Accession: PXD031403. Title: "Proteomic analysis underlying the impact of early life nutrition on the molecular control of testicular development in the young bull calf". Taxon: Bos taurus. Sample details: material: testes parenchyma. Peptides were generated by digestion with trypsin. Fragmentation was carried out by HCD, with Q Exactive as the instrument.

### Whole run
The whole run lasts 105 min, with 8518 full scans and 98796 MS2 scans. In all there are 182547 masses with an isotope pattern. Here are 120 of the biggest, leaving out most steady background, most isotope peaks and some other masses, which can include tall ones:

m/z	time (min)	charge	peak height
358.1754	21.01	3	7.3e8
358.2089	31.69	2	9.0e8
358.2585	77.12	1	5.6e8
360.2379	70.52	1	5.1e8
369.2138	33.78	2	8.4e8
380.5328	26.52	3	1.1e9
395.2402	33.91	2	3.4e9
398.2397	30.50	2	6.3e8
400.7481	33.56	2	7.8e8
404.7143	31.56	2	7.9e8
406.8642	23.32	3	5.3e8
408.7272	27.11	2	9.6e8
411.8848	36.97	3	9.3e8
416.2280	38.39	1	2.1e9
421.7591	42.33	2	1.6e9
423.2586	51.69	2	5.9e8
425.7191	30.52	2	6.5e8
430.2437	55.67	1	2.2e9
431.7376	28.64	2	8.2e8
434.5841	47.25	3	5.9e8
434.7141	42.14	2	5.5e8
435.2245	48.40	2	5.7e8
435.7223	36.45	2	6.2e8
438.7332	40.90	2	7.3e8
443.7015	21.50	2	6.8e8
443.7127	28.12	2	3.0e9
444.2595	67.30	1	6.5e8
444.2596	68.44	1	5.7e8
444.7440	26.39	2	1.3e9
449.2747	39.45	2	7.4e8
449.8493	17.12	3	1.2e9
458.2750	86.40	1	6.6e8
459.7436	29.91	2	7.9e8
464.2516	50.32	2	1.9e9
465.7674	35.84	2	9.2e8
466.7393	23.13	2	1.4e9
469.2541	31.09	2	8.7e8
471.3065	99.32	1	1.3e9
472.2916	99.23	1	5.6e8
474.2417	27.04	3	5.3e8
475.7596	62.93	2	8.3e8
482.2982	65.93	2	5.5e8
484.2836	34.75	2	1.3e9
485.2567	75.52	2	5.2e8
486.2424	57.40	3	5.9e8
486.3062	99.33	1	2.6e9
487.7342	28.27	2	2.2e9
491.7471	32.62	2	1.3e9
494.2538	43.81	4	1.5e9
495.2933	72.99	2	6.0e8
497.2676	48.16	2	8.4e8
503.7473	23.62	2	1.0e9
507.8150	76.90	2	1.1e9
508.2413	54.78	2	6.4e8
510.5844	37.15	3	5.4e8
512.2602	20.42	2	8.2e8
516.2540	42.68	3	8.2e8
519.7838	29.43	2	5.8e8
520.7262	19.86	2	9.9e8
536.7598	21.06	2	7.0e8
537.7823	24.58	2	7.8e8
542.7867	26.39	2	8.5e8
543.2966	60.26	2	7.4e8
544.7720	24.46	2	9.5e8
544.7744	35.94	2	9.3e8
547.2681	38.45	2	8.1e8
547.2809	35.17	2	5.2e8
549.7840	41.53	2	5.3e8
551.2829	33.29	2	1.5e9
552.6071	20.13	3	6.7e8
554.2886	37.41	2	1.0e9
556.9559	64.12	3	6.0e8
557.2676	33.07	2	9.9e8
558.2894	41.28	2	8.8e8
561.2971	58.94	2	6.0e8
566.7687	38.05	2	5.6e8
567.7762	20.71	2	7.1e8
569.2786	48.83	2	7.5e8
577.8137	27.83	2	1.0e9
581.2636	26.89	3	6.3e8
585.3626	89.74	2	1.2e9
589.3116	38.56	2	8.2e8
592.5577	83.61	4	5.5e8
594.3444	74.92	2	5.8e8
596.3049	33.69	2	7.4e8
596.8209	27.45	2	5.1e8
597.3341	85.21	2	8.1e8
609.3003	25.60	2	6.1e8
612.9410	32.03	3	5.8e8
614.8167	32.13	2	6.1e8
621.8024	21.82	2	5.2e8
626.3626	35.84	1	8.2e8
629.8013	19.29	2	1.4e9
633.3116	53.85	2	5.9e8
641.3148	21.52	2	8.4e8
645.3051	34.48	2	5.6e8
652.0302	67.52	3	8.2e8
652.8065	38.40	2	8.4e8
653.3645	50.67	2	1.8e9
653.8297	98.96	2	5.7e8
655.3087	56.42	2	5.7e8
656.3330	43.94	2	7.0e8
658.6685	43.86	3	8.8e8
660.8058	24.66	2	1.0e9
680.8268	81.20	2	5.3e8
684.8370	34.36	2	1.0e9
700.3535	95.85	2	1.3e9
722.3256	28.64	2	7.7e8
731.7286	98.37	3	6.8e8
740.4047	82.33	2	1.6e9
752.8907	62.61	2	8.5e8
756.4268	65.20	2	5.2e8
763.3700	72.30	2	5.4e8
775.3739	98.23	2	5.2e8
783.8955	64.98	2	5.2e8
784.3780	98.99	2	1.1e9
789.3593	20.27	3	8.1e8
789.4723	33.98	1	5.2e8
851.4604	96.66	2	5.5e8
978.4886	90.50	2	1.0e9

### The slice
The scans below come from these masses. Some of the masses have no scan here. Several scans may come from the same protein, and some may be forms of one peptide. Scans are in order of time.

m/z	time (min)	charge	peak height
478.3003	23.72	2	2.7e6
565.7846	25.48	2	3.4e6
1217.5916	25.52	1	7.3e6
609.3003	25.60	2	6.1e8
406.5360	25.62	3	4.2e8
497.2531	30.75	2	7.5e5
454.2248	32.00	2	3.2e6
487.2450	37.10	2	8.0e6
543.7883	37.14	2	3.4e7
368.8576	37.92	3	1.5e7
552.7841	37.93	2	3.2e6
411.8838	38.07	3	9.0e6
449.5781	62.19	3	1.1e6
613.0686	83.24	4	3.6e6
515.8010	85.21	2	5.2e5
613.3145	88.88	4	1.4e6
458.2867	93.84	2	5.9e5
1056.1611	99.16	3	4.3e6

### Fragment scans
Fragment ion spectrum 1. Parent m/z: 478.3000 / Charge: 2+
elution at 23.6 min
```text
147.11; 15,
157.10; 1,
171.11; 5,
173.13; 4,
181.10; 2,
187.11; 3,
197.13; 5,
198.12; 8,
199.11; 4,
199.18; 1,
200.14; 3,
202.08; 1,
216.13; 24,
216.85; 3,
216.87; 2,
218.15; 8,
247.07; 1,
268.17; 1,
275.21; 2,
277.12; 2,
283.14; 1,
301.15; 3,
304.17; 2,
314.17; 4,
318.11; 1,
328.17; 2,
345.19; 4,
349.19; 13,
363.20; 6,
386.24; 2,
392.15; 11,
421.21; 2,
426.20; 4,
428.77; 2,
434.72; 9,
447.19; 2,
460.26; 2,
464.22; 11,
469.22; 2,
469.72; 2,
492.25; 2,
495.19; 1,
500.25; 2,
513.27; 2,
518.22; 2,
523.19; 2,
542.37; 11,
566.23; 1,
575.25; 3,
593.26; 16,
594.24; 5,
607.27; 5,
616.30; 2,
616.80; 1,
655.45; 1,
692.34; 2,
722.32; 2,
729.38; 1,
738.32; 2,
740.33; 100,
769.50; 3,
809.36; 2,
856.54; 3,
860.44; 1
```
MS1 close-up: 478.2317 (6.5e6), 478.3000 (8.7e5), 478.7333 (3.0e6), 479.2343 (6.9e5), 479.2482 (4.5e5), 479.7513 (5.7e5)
Ions assigned:
147.11 → y1
187.11 → b2
275.21 → y2
283.14 → b3-H2O
301.15 → b3
428.77 → y8++
542.37 → y5
655.45 → y6
769.50 → y7
856.54 → y8
Call: VSNIPAVKK
Certainty: 0.70
Next best: VSNLPAVKK (prob. 0.20)
Leucine and isoleucine cannot be told apart here.
From: Glutathione S-transferase A1 (GSTA1, Q28035)

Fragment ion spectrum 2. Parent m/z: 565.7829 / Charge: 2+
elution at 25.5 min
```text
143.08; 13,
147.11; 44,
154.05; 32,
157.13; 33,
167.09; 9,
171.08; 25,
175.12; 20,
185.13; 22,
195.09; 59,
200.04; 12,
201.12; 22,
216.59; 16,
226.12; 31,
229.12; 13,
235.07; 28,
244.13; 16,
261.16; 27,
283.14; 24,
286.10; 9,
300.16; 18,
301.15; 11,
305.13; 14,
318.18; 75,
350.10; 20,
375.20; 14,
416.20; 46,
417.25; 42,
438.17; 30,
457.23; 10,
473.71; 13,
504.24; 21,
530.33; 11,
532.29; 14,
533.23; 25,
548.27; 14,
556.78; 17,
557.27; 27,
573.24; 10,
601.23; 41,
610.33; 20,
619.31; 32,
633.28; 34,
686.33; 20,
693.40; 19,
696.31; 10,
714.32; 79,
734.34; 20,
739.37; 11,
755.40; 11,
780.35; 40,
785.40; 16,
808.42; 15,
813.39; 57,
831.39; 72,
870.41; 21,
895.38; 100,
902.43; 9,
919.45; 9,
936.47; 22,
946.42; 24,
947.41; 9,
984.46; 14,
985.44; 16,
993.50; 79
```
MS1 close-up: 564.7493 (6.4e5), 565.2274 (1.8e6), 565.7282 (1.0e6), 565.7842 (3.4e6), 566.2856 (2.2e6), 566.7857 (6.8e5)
Ions assigned:
147.11 → y1
167.09 → a2
195.09 → b2
244.13 → y2-NH3
261.16 → y2
301.15 → y3-NH3
305.13 → b3-H2O
318.18 → y3
417.25 → y4
438.17 → b4
530.33 → y5
556.78 → p-H2O++
557.27 → p-NH3++
573.24 → a5
601.23 → b5
686.33 → a6
693.40 → y6
696.31 → b6-H2O
714.32 → b6
785.40 → a7
808.42 → y7
813.39 → b7
870.41 → b8
919.45 → y8-NH3
936.47 → y8
984.46 → b9
993.50 → y9
Call: HGQDYLVGNK
Certainty: 0.99
Next best: none in contention
From: Glutathione S-transferase A1 (GSTA1, Q28035) (or a close relative)

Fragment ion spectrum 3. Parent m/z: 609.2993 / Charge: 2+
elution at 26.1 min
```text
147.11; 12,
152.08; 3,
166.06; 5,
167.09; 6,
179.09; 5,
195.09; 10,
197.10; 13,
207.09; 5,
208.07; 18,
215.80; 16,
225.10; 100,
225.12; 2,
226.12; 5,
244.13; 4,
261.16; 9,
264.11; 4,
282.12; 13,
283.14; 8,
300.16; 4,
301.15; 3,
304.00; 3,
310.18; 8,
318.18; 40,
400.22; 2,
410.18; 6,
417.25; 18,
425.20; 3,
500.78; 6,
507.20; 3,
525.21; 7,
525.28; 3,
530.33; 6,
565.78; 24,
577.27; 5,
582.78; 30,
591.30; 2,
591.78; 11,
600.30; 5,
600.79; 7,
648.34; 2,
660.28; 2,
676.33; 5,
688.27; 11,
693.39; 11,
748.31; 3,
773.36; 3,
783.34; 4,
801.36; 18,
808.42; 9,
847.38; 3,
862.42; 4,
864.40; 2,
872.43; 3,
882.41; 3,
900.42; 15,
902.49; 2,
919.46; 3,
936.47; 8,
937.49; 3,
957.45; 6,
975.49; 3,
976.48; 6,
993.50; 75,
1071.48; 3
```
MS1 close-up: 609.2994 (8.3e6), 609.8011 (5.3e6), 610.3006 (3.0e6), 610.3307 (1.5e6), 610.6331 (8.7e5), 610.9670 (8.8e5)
Relative to scan 2, the neutral mass is about 87.03 Da heavier. The peaks in common include that scan's y2, y3, y4, y5, y6, y7, y8 and y9. Moved by the same mass: that scan's b2 to 282.12 (b3 here), b4 to 525.21 (b5 here), b5 to 688.27 (b6 here), b6 to 801.36 (b7 here), b7 to 900.42 (b8 here).
Ions assigned:
147.11 → y1
167.09 → int(HG-CO)
195.09 → int(HG)
197.10 → a2
207.09 → b2-H2O
225.10 → b2
244.13 → y2-NH3
261.16 → y2
264.11 → b3-H2O
282.12 → b3
301.15 → y3-NH3
318.18 → y3
400.22 → y4-NH3
410.18 → b4
417.25 → y4
507.20 → b5-H2O
525.21 → b5
530.33 → y5
565.78 → y10++
600.30 → p-H2O++
600.79 → p-NH3++
660.28 → a6
688.27 → b6
693.39 → y6
773.36 → a7
783.34 → b7-H2O
801.36 → b7
808.42 → y7
872.43 → a8
882.41 → b8-H2O
900.42 → b8
919.46 → y8-NH3
936.47 → y8
975.49 → y9-H2O
976.48 → y9-NH3
993.50 → y9
1071.48 → b10
Call: SHGQDYLVGNK
Certainty: 0.99
Next best: none in contention
From: Glutathione S-transferase A1 (GSTA1, Q28035)

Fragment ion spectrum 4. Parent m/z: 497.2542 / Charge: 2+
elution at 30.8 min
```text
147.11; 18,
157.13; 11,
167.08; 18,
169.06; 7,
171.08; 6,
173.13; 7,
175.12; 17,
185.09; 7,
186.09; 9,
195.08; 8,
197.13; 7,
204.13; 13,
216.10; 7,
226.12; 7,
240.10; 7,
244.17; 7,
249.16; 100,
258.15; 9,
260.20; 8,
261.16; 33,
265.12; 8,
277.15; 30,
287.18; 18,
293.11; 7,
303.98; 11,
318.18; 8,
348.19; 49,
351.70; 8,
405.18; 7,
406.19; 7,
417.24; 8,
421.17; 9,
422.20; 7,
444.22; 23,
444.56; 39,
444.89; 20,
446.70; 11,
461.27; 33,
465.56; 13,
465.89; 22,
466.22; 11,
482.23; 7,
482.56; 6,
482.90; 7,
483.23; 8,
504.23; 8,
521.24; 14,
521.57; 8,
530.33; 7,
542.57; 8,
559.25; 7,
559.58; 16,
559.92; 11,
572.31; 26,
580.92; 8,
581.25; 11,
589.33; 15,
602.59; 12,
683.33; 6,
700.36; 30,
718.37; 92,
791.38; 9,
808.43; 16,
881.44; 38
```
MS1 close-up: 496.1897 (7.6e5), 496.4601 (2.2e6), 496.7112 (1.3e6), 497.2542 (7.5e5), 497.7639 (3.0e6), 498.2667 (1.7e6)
Compared with scan 2, this peptide measures about 137.06 Da lighter. Shared peaks include scan 2's y1, y2, y3, y4, y5 and y7.
Ions assigned:
147.11 → y1
169.06 → b2-NH3
186.09 → b2
261.16 → y2
318.18 → y3
417.24 → y4
530.33 → y5
559.25 → b5-H2O
808.43 → y7
Call: GQDYLVGNK
Certainty: 0.90
Next best: none in contention
From: Glutathione S-transferase A1 (GSTA1, Q28035) (or a close relative)

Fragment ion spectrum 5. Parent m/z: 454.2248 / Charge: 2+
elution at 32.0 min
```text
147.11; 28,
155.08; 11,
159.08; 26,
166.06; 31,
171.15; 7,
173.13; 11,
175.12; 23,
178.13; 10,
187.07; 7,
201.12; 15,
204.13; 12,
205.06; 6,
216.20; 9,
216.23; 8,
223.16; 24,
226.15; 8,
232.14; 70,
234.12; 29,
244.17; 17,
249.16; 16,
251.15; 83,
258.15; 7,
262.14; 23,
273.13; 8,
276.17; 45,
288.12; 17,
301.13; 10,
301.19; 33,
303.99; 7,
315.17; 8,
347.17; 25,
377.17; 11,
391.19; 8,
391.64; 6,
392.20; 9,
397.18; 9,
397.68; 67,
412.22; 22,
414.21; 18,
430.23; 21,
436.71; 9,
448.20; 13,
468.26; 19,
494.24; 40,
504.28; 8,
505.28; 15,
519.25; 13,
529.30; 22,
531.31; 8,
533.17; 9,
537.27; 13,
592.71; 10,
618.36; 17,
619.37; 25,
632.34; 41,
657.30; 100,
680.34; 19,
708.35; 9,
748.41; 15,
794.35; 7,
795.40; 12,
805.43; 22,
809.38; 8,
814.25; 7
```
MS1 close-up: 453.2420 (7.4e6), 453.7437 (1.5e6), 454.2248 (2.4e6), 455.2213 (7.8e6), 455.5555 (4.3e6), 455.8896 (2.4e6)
Ions assigned:
175.12 → y1
223.16 → a2
232.14 → y2
251.15 → b2
347.17 → y3
397.68 → y6++
414.21 → b3
494.24 → y4
657.30 → y5
794.35 → y6
Call: LHYFN(deam)GR
Certainty: 0.99
Next best: none in contention
From: Glutathione S-transferase A1 (GSTA1, Q28035) (or a close relative)

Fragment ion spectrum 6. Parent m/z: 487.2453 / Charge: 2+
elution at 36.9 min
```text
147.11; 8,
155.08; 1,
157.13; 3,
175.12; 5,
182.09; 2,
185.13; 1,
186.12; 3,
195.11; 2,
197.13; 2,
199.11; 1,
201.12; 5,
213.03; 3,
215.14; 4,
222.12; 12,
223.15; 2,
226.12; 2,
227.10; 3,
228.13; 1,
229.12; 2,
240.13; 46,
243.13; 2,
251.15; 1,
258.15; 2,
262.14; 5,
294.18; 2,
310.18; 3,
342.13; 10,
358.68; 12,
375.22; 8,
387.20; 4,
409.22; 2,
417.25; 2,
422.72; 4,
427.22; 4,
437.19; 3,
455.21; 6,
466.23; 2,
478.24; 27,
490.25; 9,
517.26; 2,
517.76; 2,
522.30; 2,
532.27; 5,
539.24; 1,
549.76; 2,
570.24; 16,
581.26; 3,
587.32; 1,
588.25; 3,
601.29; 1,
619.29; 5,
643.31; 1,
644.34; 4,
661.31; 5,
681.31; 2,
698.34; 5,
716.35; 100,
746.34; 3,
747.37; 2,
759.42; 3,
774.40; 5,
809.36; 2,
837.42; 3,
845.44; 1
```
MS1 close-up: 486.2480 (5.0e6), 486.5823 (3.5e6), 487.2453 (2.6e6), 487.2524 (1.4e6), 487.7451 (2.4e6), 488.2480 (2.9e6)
Ions assigned:
147.11 → y1
199.11 → int(PE-CO)
201.12 → int(DL-CO)
227.10 → int(PE)
229.12 → int(DL)
240.13 → b2-H2O
258.15 → b2
262.14 → y2
342.13 → int(PED)
358.68 → y6++
375.22 → y3
422.72 → y7++
455.21 → int(PEDL)
466.23 → b4-H2O
478.24 → p-H2O++
490.25 → y4
570.24 → int(PEDLD)
581.26 → b5-H2O
601.29 → y5-H2O
619.29 → y5
698.34 → y6-H2O
716.35 → y6
809.36 → b7-H2O
Call: EKPEDLDK
Certainty: 0.99
Next best: none in contention
From: Glutathione S-transferase A1 (GSTA1, Q28035)

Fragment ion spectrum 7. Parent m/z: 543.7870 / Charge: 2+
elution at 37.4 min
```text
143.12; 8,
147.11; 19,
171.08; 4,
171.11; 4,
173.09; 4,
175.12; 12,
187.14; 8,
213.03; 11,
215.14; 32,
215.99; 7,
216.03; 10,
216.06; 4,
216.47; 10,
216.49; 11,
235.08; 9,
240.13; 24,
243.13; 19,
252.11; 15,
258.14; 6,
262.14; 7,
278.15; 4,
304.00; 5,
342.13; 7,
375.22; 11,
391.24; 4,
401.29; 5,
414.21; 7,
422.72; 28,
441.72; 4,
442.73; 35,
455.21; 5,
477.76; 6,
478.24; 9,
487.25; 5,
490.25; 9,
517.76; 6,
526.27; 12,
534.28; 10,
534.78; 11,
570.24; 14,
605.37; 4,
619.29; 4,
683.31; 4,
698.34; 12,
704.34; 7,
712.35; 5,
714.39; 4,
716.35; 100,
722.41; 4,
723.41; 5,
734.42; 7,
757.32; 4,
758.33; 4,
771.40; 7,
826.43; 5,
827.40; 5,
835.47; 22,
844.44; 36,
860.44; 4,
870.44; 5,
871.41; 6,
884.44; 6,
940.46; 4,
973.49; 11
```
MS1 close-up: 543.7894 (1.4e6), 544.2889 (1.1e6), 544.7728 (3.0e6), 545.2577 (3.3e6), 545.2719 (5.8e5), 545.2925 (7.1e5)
Compared with scan 6, this peptide measures about 113.08 Da heavier. Recurring here: that scan's y1, y2, y3, y4, y5, y6 and y7++.
Ions assigned:
147.11 → y1
215.14 → a2
240.13 → int(EK-H2O)
243.13 → b2
258.14 → int(EK)
262.14 → y2
342.13 → int(PED)
375.22 → y3
414.21 → y7-NH3++
422.72 → y7++
455.21 → int(PEDL)
478.24 → y8-H2O++
487.25 → y8++
490.25 → y4
534.78 → p-H2O++
570.24 → int(PEDLD)
619.29 → y5
698.34 → y6-H2O
712.35 → b6
716.35 → y6
826.43 → y7-H2O
844.44 → y7
940.46 → b8
973.49 → y8
Call: IEKPEDLDK
Certainty: 0.99
Next best: none in contention
From: Glutathione S-transferase A1 (GSTA1, Q28035)

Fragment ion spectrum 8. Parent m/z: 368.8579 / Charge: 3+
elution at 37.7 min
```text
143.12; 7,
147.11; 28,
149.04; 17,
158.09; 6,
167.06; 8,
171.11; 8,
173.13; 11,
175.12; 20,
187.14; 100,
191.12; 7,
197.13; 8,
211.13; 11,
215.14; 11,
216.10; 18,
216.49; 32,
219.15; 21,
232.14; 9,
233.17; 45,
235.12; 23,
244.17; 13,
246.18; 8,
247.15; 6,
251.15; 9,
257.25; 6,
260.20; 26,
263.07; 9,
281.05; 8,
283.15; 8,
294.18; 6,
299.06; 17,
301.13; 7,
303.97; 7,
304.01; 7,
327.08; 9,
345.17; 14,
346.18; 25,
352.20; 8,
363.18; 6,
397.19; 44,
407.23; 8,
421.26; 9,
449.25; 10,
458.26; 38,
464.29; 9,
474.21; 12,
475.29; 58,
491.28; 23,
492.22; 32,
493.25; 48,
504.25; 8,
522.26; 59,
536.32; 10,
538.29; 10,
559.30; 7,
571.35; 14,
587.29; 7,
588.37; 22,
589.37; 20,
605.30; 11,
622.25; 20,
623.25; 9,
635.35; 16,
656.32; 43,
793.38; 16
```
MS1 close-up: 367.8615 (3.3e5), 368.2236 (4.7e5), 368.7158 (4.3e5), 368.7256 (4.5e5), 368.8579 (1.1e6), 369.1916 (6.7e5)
Ions assigned:
158.09 → y1-NH3
171.11 → a2
175.12 → y1
232.14 → y2
294.18 → b3-H2O
346.18 → y3
352.20 → int(TLH)
363.18 → p-NH3+++
397.19 → y6++
421.26 → a4
449.25 → b4
493.25 → y4
504.25 → y8++
656.32 → y5
793.38 → y6
Call: PTLHYFNGR
Certainty: 0.99
Next best: none in contention
From: Glutathione S-transferase A1 (GSTA1, Q28035)

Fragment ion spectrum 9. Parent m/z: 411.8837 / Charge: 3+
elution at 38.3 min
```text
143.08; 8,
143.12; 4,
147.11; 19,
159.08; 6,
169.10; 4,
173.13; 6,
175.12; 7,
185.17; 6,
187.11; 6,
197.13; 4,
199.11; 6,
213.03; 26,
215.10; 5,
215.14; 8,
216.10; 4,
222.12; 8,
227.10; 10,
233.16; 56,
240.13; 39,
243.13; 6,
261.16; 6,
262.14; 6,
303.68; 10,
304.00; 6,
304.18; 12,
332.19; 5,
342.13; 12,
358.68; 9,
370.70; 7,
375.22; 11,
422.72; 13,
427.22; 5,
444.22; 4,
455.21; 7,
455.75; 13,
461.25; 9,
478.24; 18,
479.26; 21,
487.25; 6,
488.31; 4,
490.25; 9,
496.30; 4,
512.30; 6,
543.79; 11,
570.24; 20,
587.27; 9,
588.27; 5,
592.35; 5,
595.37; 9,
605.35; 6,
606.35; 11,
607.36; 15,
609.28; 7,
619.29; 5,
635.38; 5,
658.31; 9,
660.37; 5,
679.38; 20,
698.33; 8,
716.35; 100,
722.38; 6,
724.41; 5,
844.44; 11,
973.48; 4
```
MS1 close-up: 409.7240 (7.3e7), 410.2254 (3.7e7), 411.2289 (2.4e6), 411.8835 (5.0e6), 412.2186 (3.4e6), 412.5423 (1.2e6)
Relative to scan 7, the neutral mass is about 147.07 Da heavier. The peaks in common include scan 7's y3, y4, y5, y6, y7, y7++, y8 and y8++.
Ions assigned:
147.11 → y1
199.11 → int(PE-CO)
215.14 → int(IE-CO)
227.10 → int(PE)
233.16 → a2
243.13 → int(IE)
261.16 → b2
262.14 → y2
342.13 → int(PED)
358.68 → y6++
375.22 → y3
422.72 → y7++
455.21 → int(PEDL)
478.24 → b8-NH3++
487.25 → y8++
490.25 → y4
543.79 → y9++
570.24 → int(PEDLD)
619.29 → y5
698.33 → y6-H2O
716.35 → y6
844.44 → y7
973.48 → y8
Call: FIEKPEDLDK
Certainty: 0.99
Next best: none in contention
From: Glutathione S-transferase A1 (GSTA1, Q28035)

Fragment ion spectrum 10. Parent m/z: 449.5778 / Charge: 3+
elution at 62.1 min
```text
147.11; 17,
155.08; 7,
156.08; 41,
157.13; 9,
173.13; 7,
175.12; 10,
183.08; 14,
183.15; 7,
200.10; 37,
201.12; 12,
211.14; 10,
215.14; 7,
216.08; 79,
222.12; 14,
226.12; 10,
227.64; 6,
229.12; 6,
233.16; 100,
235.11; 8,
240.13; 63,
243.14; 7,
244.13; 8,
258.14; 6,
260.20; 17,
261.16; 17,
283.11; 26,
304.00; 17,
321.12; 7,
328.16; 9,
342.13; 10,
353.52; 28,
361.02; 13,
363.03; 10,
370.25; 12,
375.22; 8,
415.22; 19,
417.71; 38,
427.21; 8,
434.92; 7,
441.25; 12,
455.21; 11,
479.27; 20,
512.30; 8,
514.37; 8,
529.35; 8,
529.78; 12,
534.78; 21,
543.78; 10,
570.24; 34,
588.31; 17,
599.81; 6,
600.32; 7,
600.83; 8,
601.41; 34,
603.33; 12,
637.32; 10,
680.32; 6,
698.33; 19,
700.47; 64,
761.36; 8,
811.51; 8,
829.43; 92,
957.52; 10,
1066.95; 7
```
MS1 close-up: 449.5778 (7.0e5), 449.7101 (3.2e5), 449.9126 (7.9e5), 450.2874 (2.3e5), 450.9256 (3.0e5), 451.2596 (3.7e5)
Against scan 9, this peptide measures about 113.08 Da heavier. Recurring here: that scan's b2. Shifted by that mass, divided by the ion's charge: that scan's y1 to 260.20 (y2 here), y2 to 375.22 (y3 here), y4 to 603.33 (y5 here), y6 to 829.43 (y7 here), y6++ to 415.22 (y7++ here).
Ions assigned:
233.16 → a2
260.20 → y2
261.16 → b2
342.13 → int(PED)
375.22 → y3
415.22 → y7++
455.21 → int(PEDL)
479.27 → y8++
534.78 → y9-H2O++
543.78 → y9++
570.24 → int(PEDLD)
600.32 → y10++
600.83 → y10++ isotope
603.33 → y5
698.33 → int(PEDLDK)
829.43 → y7
957.52 → y8
Call: FIEKPEDLDKL
Certainty: 0.99
Next best: none in contention
From: Glutathione S-transferase A1 (GSTA1, Q28035)

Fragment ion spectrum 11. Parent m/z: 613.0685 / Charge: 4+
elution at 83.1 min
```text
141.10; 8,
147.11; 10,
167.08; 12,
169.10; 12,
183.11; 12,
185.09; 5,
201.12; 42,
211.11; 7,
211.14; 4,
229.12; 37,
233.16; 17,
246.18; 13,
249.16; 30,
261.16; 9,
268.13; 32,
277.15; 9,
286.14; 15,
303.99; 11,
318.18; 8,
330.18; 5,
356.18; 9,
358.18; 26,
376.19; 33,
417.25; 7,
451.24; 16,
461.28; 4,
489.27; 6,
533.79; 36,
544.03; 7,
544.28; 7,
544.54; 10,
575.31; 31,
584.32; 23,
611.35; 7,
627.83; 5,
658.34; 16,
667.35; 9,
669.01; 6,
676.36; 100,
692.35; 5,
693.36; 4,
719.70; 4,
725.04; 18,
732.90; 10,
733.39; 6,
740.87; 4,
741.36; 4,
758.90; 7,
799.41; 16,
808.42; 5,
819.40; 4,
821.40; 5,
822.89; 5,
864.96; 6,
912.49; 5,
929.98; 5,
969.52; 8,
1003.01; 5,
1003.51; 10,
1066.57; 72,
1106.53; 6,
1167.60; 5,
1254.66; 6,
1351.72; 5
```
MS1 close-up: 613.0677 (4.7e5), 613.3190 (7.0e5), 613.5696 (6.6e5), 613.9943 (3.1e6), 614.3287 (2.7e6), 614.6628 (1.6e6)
Ions assigned:
147.11 → y1
249.16 → a2
261.16 → y2
277.15 → b2
318.18 → y3
417.25 → y4
544.03 → y19++++
544.28 → y19++++ isotope
544.54 → y19++++ 2nd isotope
669.01 → y17+++
676.36 → y6-NH3
725.04 → y19+++
799.41 → y14-NH3++
808.42 → y7
864.96 → y15++
1003.01 → y17++
1003.51 → y17++ isotope
Call: YLPAFENVLK(cam)SHGQDYLVGNK
Certainty: 0.30
Next best: YLPAFENVLKSH(cam)GQDYLVGNK (prob. 0.05)
Localization is not certain.
From: Glutathione S-transferase A1 (GSTA1, Q28035), if the peptide is right

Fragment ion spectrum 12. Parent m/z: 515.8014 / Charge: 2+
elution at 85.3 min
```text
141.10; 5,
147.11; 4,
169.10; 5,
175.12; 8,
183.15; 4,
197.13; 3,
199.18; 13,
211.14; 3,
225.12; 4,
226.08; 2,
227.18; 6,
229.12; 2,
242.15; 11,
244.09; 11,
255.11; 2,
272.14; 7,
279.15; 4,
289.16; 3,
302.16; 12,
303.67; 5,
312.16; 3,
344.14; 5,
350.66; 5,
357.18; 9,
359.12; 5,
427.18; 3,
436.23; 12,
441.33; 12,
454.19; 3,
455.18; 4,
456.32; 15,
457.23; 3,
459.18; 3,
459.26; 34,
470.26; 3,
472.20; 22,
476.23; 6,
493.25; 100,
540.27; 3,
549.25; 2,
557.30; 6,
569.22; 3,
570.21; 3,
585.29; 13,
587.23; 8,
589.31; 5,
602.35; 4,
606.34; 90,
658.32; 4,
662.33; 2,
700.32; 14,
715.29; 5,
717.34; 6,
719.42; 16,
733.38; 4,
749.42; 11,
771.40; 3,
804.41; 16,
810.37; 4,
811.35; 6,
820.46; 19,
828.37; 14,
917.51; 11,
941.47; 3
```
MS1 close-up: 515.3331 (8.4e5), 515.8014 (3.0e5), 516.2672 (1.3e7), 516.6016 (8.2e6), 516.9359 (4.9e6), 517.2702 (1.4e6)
Ions assigned:
147.11 → y1
183.15 → a2
211.14 → b2
459.26 → y8++
602.35 → y5
749.42 → y6
771.40 → b7
820.46 → y7
917.51 → y8
Call: LPAFENVLK
Certainty: 0.90
Next best: none in contention
From: Glutathione S-transferase A1 (GSTA1, Q28035)

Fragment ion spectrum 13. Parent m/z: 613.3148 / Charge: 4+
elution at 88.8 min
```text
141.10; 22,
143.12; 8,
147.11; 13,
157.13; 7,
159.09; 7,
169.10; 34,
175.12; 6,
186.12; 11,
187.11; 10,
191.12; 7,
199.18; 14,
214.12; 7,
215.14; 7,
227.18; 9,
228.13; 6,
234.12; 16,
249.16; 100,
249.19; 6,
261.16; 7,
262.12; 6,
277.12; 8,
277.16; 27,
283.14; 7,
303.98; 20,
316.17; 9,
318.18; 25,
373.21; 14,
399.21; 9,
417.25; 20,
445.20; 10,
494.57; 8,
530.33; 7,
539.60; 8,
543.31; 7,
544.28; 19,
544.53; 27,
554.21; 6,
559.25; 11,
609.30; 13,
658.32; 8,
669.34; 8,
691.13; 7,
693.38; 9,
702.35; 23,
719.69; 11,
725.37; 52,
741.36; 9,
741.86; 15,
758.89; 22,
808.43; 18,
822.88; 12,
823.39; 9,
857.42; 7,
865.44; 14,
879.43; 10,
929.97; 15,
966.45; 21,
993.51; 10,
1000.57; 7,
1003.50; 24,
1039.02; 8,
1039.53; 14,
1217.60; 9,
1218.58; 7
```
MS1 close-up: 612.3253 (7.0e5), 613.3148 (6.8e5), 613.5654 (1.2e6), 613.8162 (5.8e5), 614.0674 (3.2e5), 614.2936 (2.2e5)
Against scan 3, this peptide measures about 1232.65 Da heavier. Shared peaks include that scan's y1, y2, y3, y4, y5, y7 and y9.
Ions assigned:
141.10 → int(PA-CO)
147.11 → y1
169.10 → int(PA)
186.12 → int(NV-CO)
214.12 → int(NV)
249.16 → a2
261.16 → y2
277.12 → int(FE)
277.16 → b2
316.17 → int(PAF)
318.18 → y3
417.25 → y4
530.33 → y5
544.28 → y19++++
544.53 → y19++++ isotope
559.25 → int(PAFEN)
609.30 → y11++
658.32 → int(PAFENV)
669.34 → y17+++
702.35 → y12++
725.37 → y19+++
758.89 → y13++
808.43 → y7
865.44 → y15++
879.43 → b15++
929.97 → y16++
993.51 → y9
1003.50 → y17++
1039.02 → y18++
1039.53 → y18++ isotope
1217.60 → y11
Call: YLPAFENVLK(cm)SHGQDYLVGNK
Certainty: 0.75
Next best: none in contention
From: Glutathione S-transferase A1 (GSTA1, Q28035), if the peptide is right

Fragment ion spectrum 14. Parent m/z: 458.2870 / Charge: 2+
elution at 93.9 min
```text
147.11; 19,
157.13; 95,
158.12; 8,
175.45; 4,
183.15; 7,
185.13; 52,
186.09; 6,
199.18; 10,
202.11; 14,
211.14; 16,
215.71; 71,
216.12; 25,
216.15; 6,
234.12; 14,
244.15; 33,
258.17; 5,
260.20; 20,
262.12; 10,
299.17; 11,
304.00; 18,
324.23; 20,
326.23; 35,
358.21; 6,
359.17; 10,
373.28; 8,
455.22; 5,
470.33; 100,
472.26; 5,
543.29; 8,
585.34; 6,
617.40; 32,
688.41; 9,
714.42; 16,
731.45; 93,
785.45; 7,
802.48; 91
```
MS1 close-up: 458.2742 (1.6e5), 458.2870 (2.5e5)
Ions assigned:
147.11 → y1
157.13 → a2
183.15 → int(PL-CO)
185.13 → b2
186.09 → int(AN)
211.14 → int(PL)
234.12 → int(NF-CO)
260.20 → y2
262.12 → int(NF)
299.17 → b3
324.23 → int(PLL)
358.21 → int(FPL)
359.17 → int(NFP)
373.28 → y3
470.33 → y4
472.26 → int(NFPL)
543.29 → b5
617.40 → y5
714.42 → y6-NH3
731.45 → y6
785.45 → y7-NH3
802.48 → y7
Call: LANFPLLK
Certainty: 0.99
Next best: none in contention
From: Glutathione S-transferase A1 (GSTA1, Q28035) (or a close relative)

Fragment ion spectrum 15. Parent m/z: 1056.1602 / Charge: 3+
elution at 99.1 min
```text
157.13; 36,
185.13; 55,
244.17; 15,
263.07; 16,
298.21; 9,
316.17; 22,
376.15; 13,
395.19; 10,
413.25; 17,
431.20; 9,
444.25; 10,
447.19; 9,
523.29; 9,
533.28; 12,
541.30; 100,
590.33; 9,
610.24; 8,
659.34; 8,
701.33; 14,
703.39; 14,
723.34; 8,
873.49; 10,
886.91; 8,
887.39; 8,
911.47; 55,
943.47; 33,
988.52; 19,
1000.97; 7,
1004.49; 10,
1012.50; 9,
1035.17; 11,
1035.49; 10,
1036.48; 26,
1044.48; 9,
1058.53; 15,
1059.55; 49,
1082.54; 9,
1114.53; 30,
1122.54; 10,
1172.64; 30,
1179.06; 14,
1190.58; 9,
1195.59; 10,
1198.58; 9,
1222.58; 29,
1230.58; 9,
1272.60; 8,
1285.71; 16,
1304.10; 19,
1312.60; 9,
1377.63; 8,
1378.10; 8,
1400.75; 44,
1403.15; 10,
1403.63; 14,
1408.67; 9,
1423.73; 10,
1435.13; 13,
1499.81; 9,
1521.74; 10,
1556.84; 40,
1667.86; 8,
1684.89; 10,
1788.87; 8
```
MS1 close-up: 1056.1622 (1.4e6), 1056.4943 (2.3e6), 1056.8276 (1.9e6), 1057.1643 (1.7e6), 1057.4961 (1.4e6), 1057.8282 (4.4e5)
Ions assigned:
157.13 → a2
185.13 → b2
263.07 → int(DM(ox))
298.21 → b3
376.15 → int(IDM(ox))
413.25 → b4
431.20 → int(LGEM)
444.25 → y4
523.29 → y5-H2O
541.30 → y5
659.34 → b6-CH4SO
701.33 → y6
723.34 → b6
886.91 → y15++
911.47 → y8
1000.97 → y17++
1004.49 → y18-CH4SO++
1036.48 → y18++
1058.53 → y9
1082.54 → y20-CH4SO++
1114.53 → y20++
1179.06 → y21++
1190.58 → y22-CH4SO++
1195.59 → y10
1222.58 → y22++
1304.10 → y23++
1377.63 → y24++
1435.13 → y25++
Call: ALIDM(ox)YSEGVADLGEMIM(ox)HFPLC(cam)PPAEK
Certainty: 0.55
Next best: ALIDM(ox)YSEGVADLGEM(ox)IMHFPLC(cam)PPAEK (prob. 0.45)
Localization is not certain.
From: Glutathione S-transferase A1 (GSTA1, Q28035)

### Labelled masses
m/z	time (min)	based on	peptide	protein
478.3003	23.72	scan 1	VSNIPAVKK (I or L uncertain)	GSTA1
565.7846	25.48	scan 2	HGQDYLVGNK	GSTA1 (or a close relative)
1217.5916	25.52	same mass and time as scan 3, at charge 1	SHGQDYLVGNK	GSTA1
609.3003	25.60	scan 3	SHGQDYLVGNK	GSTA1
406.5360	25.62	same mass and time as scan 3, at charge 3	SHGQDYLVGNK	GSTA1
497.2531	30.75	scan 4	GQDYLVGNK	GSTA1 (or a close relative)
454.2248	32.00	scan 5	LHYFN(deam)GR	GSTA1 (or a close relative)
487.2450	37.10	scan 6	EKPEDLDK	GSTA1
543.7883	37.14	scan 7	IEKPEDLDK	GSTA1
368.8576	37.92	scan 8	PTLHYFNGR	GSTA1
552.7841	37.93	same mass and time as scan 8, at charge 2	PTLHYFNGR	GSTA1
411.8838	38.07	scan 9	FIEKPEDLDK	GSTA1
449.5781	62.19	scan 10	FIEKPEDLDKL	GSTA1
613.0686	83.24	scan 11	YLPAFENVLK(cam)SHGQDYLVGNK (only a guess)	GSTA1, if the peptide is right
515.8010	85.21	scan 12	LPAFENVLK	GSTA1
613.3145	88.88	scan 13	YLPAFENVLK(cm)SHGQDYLVGNK (uncertain)	GSTA1, if the peptide is right
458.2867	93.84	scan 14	LANFPLLK	GSTA1 (or a close relative)
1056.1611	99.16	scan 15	ALIDM(ox)YSEGVADLGEMIM(ox)HFPLC(cam)PPAEK (site uncertain)	GSTA1

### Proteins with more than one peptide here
- Scans 1, 2, 3, 4, 5, 6, 7, 8, 9, 10, 12, 14 and 15: 13 peptides of Glutathione S-transferase A1 (GSTA1, Q28035). These scans cover residues 5-13, 34-44, 90-117, 133-152, 175-182 and 188-196 of its 222 residues. 4 of the peptides could also come from a close relative. Scans 11 and 13 may belong here too.